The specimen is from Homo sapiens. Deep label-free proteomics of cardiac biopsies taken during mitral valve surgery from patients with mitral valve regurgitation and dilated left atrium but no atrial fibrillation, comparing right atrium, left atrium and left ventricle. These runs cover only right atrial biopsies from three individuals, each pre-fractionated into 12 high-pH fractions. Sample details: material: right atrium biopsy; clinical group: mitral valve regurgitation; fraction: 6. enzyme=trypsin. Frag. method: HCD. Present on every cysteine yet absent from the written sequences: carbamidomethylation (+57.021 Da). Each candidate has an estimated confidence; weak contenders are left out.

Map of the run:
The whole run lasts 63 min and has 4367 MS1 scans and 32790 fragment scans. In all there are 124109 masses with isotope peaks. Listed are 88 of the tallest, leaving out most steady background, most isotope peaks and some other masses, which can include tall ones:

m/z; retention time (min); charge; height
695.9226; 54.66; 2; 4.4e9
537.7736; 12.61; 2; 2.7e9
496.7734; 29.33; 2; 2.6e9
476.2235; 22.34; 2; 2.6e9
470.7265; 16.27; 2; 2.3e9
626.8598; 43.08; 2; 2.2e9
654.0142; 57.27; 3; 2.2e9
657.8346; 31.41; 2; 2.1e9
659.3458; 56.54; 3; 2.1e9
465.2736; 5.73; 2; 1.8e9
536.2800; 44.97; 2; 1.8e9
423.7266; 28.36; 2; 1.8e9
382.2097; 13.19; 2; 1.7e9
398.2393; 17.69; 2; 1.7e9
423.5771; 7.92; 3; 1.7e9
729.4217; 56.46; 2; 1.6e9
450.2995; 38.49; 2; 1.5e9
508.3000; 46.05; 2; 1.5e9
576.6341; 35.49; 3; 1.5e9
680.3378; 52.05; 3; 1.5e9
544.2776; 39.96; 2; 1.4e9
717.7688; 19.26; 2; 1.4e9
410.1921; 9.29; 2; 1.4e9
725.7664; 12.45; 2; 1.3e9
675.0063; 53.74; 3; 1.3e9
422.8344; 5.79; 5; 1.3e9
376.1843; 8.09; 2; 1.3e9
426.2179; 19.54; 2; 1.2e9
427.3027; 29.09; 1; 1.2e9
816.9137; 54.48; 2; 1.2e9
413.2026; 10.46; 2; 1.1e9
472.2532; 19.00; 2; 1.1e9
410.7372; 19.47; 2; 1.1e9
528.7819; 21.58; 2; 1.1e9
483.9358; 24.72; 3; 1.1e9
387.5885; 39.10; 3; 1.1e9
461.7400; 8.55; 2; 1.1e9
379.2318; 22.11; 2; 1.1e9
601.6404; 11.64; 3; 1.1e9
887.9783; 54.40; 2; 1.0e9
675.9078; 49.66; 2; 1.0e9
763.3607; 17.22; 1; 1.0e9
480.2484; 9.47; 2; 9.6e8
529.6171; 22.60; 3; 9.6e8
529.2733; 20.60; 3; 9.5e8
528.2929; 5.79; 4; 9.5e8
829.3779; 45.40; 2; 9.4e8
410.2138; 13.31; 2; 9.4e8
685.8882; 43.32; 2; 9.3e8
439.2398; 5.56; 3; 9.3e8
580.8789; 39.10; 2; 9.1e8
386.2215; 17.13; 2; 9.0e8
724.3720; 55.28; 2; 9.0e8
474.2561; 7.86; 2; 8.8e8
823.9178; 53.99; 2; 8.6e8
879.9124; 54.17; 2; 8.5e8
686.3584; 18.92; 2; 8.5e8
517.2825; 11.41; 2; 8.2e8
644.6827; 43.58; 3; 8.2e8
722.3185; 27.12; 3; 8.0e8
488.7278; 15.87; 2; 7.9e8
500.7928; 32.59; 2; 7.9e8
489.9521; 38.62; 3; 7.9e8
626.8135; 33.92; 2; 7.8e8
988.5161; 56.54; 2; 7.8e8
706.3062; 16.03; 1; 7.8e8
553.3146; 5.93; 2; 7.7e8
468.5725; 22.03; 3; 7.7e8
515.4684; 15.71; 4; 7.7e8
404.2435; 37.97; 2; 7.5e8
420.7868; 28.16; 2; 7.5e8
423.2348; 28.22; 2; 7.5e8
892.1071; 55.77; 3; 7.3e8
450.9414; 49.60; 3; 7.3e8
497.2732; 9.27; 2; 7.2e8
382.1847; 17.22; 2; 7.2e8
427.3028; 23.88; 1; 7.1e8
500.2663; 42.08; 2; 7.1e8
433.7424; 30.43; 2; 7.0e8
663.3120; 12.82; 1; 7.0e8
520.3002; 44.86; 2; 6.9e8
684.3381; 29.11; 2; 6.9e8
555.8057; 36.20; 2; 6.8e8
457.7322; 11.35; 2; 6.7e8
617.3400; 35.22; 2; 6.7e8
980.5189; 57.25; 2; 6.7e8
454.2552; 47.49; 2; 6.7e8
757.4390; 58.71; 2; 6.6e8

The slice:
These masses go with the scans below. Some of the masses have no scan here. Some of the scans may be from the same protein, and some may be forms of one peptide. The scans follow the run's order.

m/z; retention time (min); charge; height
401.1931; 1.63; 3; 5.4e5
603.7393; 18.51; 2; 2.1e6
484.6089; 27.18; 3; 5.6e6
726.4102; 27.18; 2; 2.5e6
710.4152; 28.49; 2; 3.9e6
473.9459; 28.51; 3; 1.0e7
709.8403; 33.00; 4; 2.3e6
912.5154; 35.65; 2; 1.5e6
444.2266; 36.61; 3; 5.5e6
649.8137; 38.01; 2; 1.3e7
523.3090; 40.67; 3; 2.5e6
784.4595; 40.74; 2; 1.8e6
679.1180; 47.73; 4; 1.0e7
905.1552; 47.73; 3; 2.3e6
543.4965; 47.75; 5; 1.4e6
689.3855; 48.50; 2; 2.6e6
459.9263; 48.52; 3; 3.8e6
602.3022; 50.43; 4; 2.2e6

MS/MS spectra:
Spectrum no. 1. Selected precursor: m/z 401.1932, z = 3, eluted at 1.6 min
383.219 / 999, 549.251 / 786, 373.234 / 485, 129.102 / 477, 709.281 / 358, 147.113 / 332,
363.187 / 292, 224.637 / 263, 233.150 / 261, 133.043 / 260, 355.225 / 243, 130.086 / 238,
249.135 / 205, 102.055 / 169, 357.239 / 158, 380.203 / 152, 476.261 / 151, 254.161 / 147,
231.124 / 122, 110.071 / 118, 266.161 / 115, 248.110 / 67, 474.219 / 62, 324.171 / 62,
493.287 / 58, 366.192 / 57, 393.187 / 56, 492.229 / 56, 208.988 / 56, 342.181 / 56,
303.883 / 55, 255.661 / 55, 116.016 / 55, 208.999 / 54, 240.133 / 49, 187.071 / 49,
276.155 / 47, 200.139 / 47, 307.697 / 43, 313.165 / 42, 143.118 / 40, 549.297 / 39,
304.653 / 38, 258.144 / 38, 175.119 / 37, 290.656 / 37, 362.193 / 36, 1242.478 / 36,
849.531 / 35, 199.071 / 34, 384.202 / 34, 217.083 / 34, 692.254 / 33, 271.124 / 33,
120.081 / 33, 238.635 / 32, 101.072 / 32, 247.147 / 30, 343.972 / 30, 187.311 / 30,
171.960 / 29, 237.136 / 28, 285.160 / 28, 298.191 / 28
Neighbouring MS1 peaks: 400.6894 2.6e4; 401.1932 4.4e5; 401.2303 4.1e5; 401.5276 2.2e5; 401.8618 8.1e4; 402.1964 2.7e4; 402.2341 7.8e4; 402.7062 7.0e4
Peak assignments: 147.113 = y1 +K | 276.155 = y2 +E | 363.187 = y3 +S | 492.229 = y4 +E | 549.251 = y5 +G | 709.281 = y6 +C | 266.161 = b2 +KH | 380.203 = b3 +N | 493.287 = b4 +L | 247.147 = b4^2 | 129.102 = y1-H2O | 130.086 = y1-NH3 | 258.144 = y2-H2O | 474.219 = y4-H2O | 692.254 = y6-NH3 | 249.135 = b2-NH3 | 362.193 = b3-H2O | 476.261 = b4-NH3 | 238.635 = b4-NH3^2 | 102.055 = imm E | 110.071 = imm H | 133.043 = imm C(cam)
Leading candidate: KHNLCGESEK
Estimated probability: 0.99
Source protein: Glutathione S-transferase Mu 2 (GSTM2, P28161)

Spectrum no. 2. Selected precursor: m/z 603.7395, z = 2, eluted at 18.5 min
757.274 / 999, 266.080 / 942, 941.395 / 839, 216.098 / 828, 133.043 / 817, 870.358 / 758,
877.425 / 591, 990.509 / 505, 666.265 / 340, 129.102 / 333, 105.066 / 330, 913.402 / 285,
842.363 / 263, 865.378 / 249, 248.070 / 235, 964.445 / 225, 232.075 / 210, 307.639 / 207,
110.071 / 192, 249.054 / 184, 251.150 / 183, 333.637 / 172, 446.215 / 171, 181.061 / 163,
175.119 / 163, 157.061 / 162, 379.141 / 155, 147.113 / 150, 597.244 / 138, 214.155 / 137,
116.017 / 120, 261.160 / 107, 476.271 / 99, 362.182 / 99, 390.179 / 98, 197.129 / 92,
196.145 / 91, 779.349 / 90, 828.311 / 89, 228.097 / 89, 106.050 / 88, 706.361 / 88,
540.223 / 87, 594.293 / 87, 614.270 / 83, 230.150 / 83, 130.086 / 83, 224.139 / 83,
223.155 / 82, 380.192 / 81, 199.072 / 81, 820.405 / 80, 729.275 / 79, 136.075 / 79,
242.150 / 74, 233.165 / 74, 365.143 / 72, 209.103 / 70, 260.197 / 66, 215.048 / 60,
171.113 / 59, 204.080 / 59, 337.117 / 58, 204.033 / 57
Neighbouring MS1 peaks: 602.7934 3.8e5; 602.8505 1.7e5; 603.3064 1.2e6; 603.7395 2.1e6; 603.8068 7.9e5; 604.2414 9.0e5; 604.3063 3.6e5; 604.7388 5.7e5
Peak assignments: 106.050 = y1 +S | 266.080 = y2 +C | 337.117 = y3 +A | 251.150 = b2 +HL | 380.192 = b3 +E | 540.223 = b4 +C | 597.244 = b5 +G | 757.274 = b6 +C | 379.141 = b6^2 | 870.358 = b7 +L | 941.395 = b8 +A | 248.070 = y2-H2O | 362.182 = b3-H2O | 223.155 = a2 | 729.275 = a6 | 842.363 = a7 | 913.402 = a8 | 110.071 = imm H | 133.043 = imm C(cam)
Leading candidate: HLECGCLACS
Estimated probability: 0.99
Source protein: Slit homolog 3 protein (SLIT3, O75094)

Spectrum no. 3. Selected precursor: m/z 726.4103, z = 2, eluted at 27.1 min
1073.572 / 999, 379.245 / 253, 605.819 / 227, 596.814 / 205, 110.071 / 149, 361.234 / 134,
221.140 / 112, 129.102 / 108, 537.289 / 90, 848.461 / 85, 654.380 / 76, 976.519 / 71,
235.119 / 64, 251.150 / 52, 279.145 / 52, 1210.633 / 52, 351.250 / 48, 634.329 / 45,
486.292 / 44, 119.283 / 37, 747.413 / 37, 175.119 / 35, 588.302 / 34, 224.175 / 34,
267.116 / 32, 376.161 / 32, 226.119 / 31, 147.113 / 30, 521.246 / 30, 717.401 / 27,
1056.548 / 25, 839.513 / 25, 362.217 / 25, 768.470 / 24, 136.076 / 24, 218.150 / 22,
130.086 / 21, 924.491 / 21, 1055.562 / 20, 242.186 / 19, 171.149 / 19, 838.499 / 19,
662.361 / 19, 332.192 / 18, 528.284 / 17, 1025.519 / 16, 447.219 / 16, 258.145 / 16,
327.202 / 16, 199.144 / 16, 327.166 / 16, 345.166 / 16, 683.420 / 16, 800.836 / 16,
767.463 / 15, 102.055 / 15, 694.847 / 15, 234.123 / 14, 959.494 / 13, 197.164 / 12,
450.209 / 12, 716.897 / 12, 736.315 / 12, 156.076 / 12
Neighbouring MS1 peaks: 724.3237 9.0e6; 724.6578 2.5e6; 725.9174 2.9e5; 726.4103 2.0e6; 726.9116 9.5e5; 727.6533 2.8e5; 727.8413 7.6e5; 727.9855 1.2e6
Peak assignments: 175.119 = y1 +R | 450.209 = y3 +GW(diox) | 521.246 = y4 +A | 634.329 = y5 +I | 747.413 = y6 +I | 848.461 = y7 +T | 976.519 = y8 +Q | 1073.572 = y9 +P | 537.289 = y9^2 | 1210.633 = y10 +H | 605.819 = y10^2 | 662.361 = y11^2 +I | 242.186 = b2 +KI | 379.245 = b3 +H | 376.161 = y2-NH3 | 959.494 = y8-NH3 | 1055.562 = y9-H2O | 1056.548 = y9-NH3 | 528.284 = y9-H2O^2 | 596.814 = y10-H2O^2 | 224.175 = b2-H2O | 361.234 = b3-H2O | 362.217 = b3-NH3 | 351.250 = a3 | 717.401 = prec-H2O^2 | 226.119 = int(PQ) | 235.119 = int(HP) | 251.150 = int(IH) | 327.166 = int(PQT) | 110.071 = imm H
Leading candidate: KIHPQTIIAGW(diox)R
Estimated probability: 0.90
Source protein: T-complex protein 1 subunit beta (CCT2, P78371)

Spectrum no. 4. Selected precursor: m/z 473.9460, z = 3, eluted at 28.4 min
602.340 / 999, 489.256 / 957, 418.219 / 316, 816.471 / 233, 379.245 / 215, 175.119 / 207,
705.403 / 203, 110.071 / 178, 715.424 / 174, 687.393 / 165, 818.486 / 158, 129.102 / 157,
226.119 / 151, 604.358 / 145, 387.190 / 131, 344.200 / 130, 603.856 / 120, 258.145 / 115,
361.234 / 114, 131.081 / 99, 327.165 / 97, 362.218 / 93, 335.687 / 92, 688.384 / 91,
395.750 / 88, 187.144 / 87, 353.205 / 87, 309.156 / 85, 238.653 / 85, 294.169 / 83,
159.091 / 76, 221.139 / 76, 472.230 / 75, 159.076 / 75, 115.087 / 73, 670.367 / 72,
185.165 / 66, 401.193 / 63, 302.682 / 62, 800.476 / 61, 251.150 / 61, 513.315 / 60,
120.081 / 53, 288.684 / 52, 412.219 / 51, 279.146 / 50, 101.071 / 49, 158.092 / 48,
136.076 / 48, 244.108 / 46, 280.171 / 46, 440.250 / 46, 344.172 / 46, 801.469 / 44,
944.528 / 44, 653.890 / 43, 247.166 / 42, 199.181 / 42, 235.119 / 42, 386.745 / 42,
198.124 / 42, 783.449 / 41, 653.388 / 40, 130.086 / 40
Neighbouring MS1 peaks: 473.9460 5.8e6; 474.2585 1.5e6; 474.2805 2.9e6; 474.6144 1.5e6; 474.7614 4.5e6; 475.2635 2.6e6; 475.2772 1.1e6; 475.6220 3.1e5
Relative to scan 3, the neutral mass is about 31.99 Da lighter. Shared peaks include that scan's b3 and y1. Shifted by that mass: that scan's y3 to 418.219, y4 to 489.256, y5 to 602.340, y6 to 715.424, y7 to 816.471.
Peak assignments: 175.119 = y1 +R | 418.219 = y3 +GW | 489.256 = y4 +A | 602.340 = y5 +I | 715.424 = y6 +I | 816.471 = y7 +T | 944.528 = y8 +Q | 379.245 = b3 +KIH | 238.653 = b4^2 +P | 604.358 = b5 +Q | 302.682 = b5^2 | 705.403 = b6 +T | 353.205 = b6^2 | 818.486 = b7 +I | 158.092 = y1-NH3 | 344.172 = y2-NH3 | 401.193 = y3-NH3 | 472.230 = y4-NH3 | 361.234 = b3-H2O | 362.218 = b3-NH3 | 294.169 = b5-NH3^2 | 687.393 = b6-H2O | 344.200 = b6-H2O^2 | 800.476 = b7-H2O | 801.469 = b7-NH3 | 198.124 = int(PQ-CO) | 226.119 = int(PQ) | 235.119 = int(HP) | 244.108 = int(GW) | 251.150 = int(IH) | 309.156 = int(PQT-H2O) | 327.165 = int(PQT) | 440.250 = int(PQTI) | 101.071 = imm Q | 110.071 = imm H | 159.091 = imm W
Leading candidate: KIHPQTIIAGWR
Estimated probability: 0.99
Source protein: T-complex protein 1 subunit beta (CCT2, P78371)

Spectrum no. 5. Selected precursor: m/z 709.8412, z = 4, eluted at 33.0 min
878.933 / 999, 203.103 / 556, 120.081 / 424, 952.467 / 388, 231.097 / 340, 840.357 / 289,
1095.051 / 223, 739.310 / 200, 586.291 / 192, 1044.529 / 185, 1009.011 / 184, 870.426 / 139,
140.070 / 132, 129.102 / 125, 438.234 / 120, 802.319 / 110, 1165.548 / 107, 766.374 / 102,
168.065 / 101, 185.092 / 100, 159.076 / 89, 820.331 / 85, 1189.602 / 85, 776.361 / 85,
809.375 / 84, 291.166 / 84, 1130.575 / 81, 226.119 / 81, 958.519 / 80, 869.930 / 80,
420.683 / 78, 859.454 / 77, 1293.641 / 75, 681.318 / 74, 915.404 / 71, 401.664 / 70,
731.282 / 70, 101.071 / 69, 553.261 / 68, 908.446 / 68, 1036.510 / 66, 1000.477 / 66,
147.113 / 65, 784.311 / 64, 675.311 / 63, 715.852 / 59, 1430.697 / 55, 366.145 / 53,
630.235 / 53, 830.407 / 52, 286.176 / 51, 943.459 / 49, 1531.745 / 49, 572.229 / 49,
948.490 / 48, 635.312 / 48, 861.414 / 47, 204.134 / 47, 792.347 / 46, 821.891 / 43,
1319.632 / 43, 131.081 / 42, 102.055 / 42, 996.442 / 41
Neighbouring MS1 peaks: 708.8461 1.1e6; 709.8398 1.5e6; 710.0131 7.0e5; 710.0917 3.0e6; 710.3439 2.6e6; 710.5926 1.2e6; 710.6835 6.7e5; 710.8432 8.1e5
Peak assignments: 147.113 = y1 +K | 204.134 = y2 +G | 291.166 = y3 +S | 438.234 = y4 +F | 553.261 = y5 +D | 681.318 = y6 +Q | 809.375 = y7 +Q | 908.446 = y8 +V | 1036.510 = y9 +Q | 1165.548 = y10 +E | 1293.641 = y11 +K | 1430.697 = y12 +H | 715.852 = y12^2 | 1531.745 = y13 +T | 766.374 = y13^2 | 830.407 = y14^2 +Q | 878.933 = y15^2 +P | 586.291 = y15^3 | 952.467 = y16^2 +F | 635.312 = y16^3 | 1009.011 = y17^2 +L | 1044.529 = y18^2 +A | 1095.051 = y19^2 +T | 1130.575 = y20^2 +A | 231.097 = b2 +TE | 820.331 = b9 | 129.102 = y1-H2O | 792.347 = y7-NH3 | 821.891 = y14-NH3^2 | 869.930 = y15-H2O^2 | 870.426 = y15-NH3^2 | 943.459 = y16-H2O^2 | 630.235 = b7-H2O | 731.282 = b8-H2O | 802.319 = b9-H2O | 915.404 = b10-H2O | 203.103 = a2 | 131.081 = int(SA-CO) | 159.076 = int(SA) | 226.119 = int(PQ) | 286.176 = int(TAL) | 101.071 = imm Q | 102.055 = imm E | 120.081 = imm F
Leading candidate: TEGDSSATALFPQTHKEQVQQDFSGK
Estimated probability: 0.99
Source protein: Ankyrin-2 (ANK2, Q01484)

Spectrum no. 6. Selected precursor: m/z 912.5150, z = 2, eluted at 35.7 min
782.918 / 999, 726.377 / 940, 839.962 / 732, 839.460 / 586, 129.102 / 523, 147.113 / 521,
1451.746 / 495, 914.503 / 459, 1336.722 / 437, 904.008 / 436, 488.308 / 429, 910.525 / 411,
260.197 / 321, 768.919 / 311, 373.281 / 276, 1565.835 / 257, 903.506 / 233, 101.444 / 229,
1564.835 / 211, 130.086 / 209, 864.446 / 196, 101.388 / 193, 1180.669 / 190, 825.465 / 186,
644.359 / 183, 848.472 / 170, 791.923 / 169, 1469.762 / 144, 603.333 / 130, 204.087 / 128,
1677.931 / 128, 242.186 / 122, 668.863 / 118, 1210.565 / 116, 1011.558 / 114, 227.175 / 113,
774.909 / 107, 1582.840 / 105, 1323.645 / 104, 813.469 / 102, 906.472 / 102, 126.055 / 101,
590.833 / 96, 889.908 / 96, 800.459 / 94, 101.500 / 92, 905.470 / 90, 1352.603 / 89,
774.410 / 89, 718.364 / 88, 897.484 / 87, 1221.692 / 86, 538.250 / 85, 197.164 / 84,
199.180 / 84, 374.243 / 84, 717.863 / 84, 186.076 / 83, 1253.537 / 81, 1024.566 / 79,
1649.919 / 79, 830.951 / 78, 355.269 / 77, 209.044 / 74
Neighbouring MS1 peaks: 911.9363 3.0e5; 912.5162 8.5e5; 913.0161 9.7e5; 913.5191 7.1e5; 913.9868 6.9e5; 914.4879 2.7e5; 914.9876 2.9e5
Peak assignments: 147.113 = y1 +K | 260.197 = y2 +I | 373.281 = y3 +L | 488.308 = y4 +D | 603.333 = y5 +D | 813.469 = y7 +PI | 910.525 = y8 +P | 1024.566 = y9 +N | 1180.669 = y10 +R | 590.833 = y10^2 | 1469.762 = y13 +SSD | 1582.840 = y14 +L | 791.923 = y14^2 | 848.472 = y15^2 +L | 242.186 = b2 +KL | 355.269 = b3 +L | 644.359 = b6 +SSD | 800.459 = b7 +R | 914.503 = b8 +N | 1011.558 = b9 +P | 1221.692 = b11 +PI | 1336.722 = b12 +D | 668.863 = b12^2 | 1451.746 = b13 +D | 726.377 = b13^2 | 1564.835 = b14 +L | 782.918 = b14^2 | 839.460 = b15^2 +I | 129.102 = y1-H2O | 130.086 = y1-NH3 | 897.484 = b8-NH3 | 717.863 = b13-NH3^2 | 774.410 = b14-NH3^2 | 830.951 = b15-NH3^2 | 903.506 = prec-H2O^2 | 904.008 = prec-NH3^2 | 199.180 = int(LL-CO) | 227.175 = int(LL) | 538.250 = int(PPIDD) | 718.364 = b13-NH3^2 13C | 774.909 = b14-NH3^2 13C | 839.962 = b15^2 13C | 1565.835 = b14 13C
Leading candidate: KLLSSDRNPPIDDLIK
Estimated probability: 0.99
Source protein: Importin subunit alpha-4 (KPNA3, O00505) (or a close relative)

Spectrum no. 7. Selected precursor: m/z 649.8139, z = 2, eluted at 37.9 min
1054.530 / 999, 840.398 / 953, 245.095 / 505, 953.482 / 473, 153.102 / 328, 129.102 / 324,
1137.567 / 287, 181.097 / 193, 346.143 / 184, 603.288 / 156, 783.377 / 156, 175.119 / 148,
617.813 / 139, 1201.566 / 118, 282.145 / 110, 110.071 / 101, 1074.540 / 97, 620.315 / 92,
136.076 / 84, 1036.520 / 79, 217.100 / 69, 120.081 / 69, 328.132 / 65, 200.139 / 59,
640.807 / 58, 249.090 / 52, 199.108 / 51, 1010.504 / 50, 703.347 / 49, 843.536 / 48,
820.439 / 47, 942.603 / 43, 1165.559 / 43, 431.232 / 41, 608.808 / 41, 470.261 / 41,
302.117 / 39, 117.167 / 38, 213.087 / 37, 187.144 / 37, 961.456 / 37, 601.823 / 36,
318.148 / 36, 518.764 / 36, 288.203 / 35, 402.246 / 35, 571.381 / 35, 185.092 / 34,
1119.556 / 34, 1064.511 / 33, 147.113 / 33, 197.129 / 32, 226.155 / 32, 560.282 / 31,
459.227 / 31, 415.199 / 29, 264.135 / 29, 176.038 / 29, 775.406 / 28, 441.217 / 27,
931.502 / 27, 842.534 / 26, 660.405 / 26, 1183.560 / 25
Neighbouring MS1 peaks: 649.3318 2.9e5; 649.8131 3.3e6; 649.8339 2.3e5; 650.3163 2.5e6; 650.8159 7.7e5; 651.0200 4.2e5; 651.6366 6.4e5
Peak assignments: 175.119 = y1 +R | 288.203 = y2 +I | 402.246 = y3 +N | 620.315 = y4 +W(diox) | 783.377 = y5 +Y | 840.398 = y6 +G | 953.482 = y7 +L | 1054.530 = y8 +T | 1201.566 = y9 +M(ox) | 245.095 = b2 +PM(ox) | 346.143 = b3 +T | 459.227 = b4 +L | 603.288 = y4-NH3 | 1036.520 = y8-H2O | 518.764 = y8-H2O^2 | 1137.567 = y9-CH4SO | 1183.560 = y9-H2O | 181.097 = b2-CH4SO | 282.145 = b3-CH4SO | 328.132 = b3-H2O | 441.217 = b4-H2O | 217.100 = a2 | 318.148 = a3 | 431.232 = a4 | 617.813 = prec-CH4SO^2 | 640.807 = prec-H2O^2 | 249.090 = int(M(ox)T) | 136.076 = imm Y
Leading candidate: PM(ox)TLGYW(diox)NIR
Estimated probability: 0.90
Source protein: Glutathione S-transferase Mu 2 (GSTM2, P28161)

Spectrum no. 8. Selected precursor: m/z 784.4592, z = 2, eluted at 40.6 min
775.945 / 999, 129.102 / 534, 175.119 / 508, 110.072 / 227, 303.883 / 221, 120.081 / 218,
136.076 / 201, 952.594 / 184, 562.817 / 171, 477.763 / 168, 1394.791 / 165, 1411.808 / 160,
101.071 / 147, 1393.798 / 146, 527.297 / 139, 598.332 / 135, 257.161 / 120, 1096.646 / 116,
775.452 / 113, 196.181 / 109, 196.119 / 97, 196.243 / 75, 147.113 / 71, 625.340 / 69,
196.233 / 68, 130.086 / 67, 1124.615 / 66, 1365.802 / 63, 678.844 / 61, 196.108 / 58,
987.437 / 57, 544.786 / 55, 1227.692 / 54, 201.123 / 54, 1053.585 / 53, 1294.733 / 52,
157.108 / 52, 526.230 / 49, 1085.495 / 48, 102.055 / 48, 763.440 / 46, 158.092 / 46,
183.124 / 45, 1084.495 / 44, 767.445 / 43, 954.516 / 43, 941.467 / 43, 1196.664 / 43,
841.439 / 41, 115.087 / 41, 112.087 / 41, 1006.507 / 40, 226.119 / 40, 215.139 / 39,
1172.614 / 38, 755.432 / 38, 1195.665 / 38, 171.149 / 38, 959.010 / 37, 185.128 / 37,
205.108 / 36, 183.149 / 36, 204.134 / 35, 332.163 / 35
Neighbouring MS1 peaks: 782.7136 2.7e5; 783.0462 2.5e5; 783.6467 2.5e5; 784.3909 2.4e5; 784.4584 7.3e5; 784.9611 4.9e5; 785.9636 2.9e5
Peak assignments: 175.119 = y1 +R | 952.594 = y9 | 1096.646 = y11 +GS | 1227.692 = y12 +M | 1411.808 = y14 +AL | 841.439 = b8 | 954.516 = b9 +L | 477.763 = b9^2 | 1053.585 = b10 +V | 527.297 = b10^2 | 1124.615 = b11 +A | 562.817 = b11^2 | 1195.665 = b12 +A | 598.332 = b12^2 | 1294.733 = b13 +V | 1393.798 = b14 +V | 157.108 = y1-H2O | 158.092 = y1-NH3 | 257.161 = y2-NH3 | 1394.791 = y14-NH3 | 1365.802 = a14 | 775.452 = prec-H2O^2 | 775.945 = prec-NH3^2 | 185.128 = int(AL) | 226.119 = int(PQ) | 101.071 = imm Q | 112.087 = imm R-NH3 | 1196.664 = b12 13C
Leading candidate: RALMGSPQLVAAVVR
Estimated probability: 0.99
Source protein: Junction plakoglobin (JUP, P14923)

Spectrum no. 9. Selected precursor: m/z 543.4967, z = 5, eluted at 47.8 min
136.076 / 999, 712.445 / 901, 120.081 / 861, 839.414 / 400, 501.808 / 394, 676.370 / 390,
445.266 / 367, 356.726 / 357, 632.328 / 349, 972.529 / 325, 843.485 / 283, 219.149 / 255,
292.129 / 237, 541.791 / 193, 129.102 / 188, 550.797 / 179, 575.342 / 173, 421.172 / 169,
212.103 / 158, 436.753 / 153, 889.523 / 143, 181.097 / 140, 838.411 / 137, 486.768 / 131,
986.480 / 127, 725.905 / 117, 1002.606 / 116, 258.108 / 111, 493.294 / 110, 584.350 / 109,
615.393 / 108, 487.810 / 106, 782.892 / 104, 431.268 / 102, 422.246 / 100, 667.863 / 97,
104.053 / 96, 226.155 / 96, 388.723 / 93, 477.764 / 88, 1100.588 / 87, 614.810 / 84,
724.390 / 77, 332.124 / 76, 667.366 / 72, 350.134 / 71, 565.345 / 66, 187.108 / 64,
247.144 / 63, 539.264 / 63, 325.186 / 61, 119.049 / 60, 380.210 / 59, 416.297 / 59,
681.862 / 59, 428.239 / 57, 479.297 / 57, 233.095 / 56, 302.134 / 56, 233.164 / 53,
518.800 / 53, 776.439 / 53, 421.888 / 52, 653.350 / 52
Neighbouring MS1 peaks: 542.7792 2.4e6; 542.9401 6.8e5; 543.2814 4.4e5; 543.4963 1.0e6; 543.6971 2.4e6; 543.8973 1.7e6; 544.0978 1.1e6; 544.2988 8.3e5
Peak assignments: 416.297 = y3 +LRK | 615.393 = y5 +AQ | 712.445 = y6 +P | 356.726 = y6^2 | 843.485 = y7 +M | 422.246 = y7^2 | 972.529 = y8 +E | 486.768 = y8^2 | 1100.588 = y9 +Q | 550.797 = y9^2 | 632.328 = y10^2 +Y | 421.888 = y10^3 | 681.862 = y11^2 +V | 782.892 = y13^2 +SD | 226.155 = b2 +KP | 565.345 = b5 +KPN | 776.439 = b7 +PN | 388.723 = b7^2 | 889.523 = b8 +L | 445.266 = b8^2 | 1002.606 = b9 +L | 501.808 = b9^2 | 575.342 = b10^2 +F | 676.370 = b12^2 +SD | 725.905 = b13^2 +V | 129.102 = y1-H2O | 477.764 = y8-H2O^2 | 541.791 = y9-H2O^2 | 380.210 = b7-NH3^2 | 436.753 = b8-NH3^2 | 493.294 = b9-NH3^2 | 667.366 = b12-H2O^2 | 667.863 = b12-NH3^2 | 212.103 = int(PN) | 258.108 = int(QE) | 292.129 = int(YQ) | 302.134 = int(SDV) | 325.186 = int(PNL) | 332.124 = int(FSD-H2O) | 350.134 = int(FSD) | 421.172 = int(YQE) | 104.053 = imm M | 120.081 = imm F | 136.076 = imm Y
Leading candidate: KPKPNPNLLFSDVYQEMPAQLRK
Estimated probability: 0.99
Source protein: 2-oxoisovalerate dehydrogenase subunit alpha, mitochondrial (BCKDHA, P12694)

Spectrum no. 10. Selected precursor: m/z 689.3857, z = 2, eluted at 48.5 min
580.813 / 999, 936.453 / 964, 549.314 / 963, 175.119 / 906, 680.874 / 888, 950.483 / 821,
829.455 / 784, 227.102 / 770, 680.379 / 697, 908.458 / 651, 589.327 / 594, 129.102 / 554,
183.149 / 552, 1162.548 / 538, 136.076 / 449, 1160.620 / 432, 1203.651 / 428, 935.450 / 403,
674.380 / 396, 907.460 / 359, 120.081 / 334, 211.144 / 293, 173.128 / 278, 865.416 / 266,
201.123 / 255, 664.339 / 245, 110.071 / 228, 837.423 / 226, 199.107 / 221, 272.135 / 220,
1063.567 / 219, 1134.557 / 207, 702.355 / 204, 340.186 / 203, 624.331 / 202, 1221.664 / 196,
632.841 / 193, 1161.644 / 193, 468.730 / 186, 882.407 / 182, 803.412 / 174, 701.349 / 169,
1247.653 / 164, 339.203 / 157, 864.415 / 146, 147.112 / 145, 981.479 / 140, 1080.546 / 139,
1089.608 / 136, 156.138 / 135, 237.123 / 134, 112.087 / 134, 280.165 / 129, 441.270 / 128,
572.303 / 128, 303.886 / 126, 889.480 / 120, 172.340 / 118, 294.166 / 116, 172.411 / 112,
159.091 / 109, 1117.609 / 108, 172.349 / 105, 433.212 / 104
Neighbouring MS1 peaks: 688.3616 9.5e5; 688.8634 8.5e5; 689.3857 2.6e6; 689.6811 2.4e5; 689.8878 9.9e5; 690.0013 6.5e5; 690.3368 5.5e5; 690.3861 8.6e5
Peak assignments: 175.119 = y1 +R | 549.314 = y4 +FLN | 664.339 = y5 +D | 589.327 = y9^2 | 632.841 = y10^2 +S | 201.123 = b2 +LS | 829.455 = b7 | 1089.608 = b9 +FL | 1203.651 = b10 +N | 272.135 = y2-NH3 | 803.412 = y6-NH3 | 950.483 = y7-NH3 | 1063.567 = y8-NH3 | 1160.620 = y9-NH3 | 580.813 = y9-NH3^2 | 1247.653 = y10-NH3 | 624.331 = y10-NH3^2 | 280.165 = b3-H2O | 173.128 = a2 | 680.379 = prec-H2O^2 | 680.874 = prec-NH3^2 | 183.149 = int(PI-CO) | 211.144 = int(PI) | 112.087 = imm R-NH3 | 120.081 = imm F
Leading candidate: LSPIFRDFLNR
Estimated probability: 0.99
Source protein: Serine/threonine-protein kinase PAK 2 (PAK2, Q13177)

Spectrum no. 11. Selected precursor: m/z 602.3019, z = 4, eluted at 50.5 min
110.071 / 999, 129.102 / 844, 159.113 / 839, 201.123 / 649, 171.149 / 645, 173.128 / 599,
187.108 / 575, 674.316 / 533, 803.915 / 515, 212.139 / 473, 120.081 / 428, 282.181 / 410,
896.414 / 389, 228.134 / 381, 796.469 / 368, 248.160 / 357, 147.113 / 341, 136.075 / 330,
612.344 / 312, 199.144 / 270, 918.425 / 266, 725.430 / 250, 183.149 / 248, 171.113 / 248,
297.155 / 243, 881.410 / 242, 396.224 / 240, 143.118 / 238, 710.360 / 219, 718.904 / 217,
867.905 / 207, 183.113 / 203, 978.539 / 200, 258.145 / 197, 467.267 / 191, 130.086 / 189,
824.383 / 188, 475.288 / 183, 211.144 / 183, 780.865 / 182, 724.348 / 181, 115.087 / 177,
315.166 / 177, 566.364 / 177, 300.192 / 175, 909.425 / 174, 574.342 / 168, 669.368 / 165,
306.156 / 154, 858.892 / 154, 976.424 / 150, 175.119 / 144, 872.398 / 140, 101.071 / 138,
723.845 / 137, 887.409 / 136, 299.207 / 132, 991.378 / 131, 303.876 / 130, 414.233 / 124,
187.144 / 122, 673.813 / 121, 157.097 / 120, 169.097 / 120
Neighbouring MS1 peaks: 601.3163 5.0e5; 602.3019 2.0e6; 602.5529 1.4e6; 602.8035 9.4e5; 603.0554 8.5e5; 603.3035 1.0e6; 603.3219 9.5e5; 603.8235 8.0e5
Peak assignments: no ion series assigned
Leading candidate: unassigned

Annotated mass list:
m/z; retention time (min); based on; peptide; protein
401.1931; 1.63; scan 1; KHNLCGESEK; GSTM2
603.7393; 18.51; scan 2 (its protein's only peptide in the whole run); HLECGCLACS; SLIT3 (rests on one peptide)
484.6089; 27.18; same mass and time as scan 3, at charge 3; KIHPQTIIAGW(diox)R; CCT2
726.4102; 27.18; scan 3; KIHPQTIIAGW(diox)R; CCT2
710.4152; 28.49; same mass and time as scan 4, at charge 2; KIHPQTIIAGWR; CCT2
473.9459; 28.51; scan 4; KIHPQTIIAGWR; CCT2
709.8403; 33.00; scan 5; TEGDSSATALFPQTHKEQVQQDFSGK; ANK2
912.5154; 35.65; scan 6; KLLSSDRNPPIDDLIK; KPNA3 (or a close relative)
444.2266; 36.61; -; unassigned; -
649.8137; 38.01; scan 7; PM(ox)TLGYW(diox)NIR; GSTM2
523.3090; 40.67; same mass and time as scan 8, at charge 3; RALMGSPQLVAAVVR; JUP
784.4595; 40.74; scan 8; RALMGSPQLVAAVVR; JUP
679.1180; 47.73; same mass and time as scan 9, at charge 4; KPKPNPNLLFSDVYQEMPAQLRK; BCKDHA
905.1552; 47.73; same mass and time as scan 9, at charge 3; KPKPNPNLLFSDVYQEMPAQLRK; BCKDHA
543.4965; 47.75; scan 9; KPKPNPNLLFSDVYQEMPAQLRK; BCKDHA
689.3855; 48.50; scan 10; LSPIFRDFLNR; PAK2
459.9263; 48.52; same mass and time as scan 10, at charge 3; LSPIFRDFLNR; PAK2
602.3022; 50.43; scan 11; unassigned; -

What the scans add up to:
- Scans 1 and 7: 2 peptides of Glutathione S-transferase Mu 2 (GSTM2, P28161). These scans cover residues 2-11 and 83-92 of its 218 residues.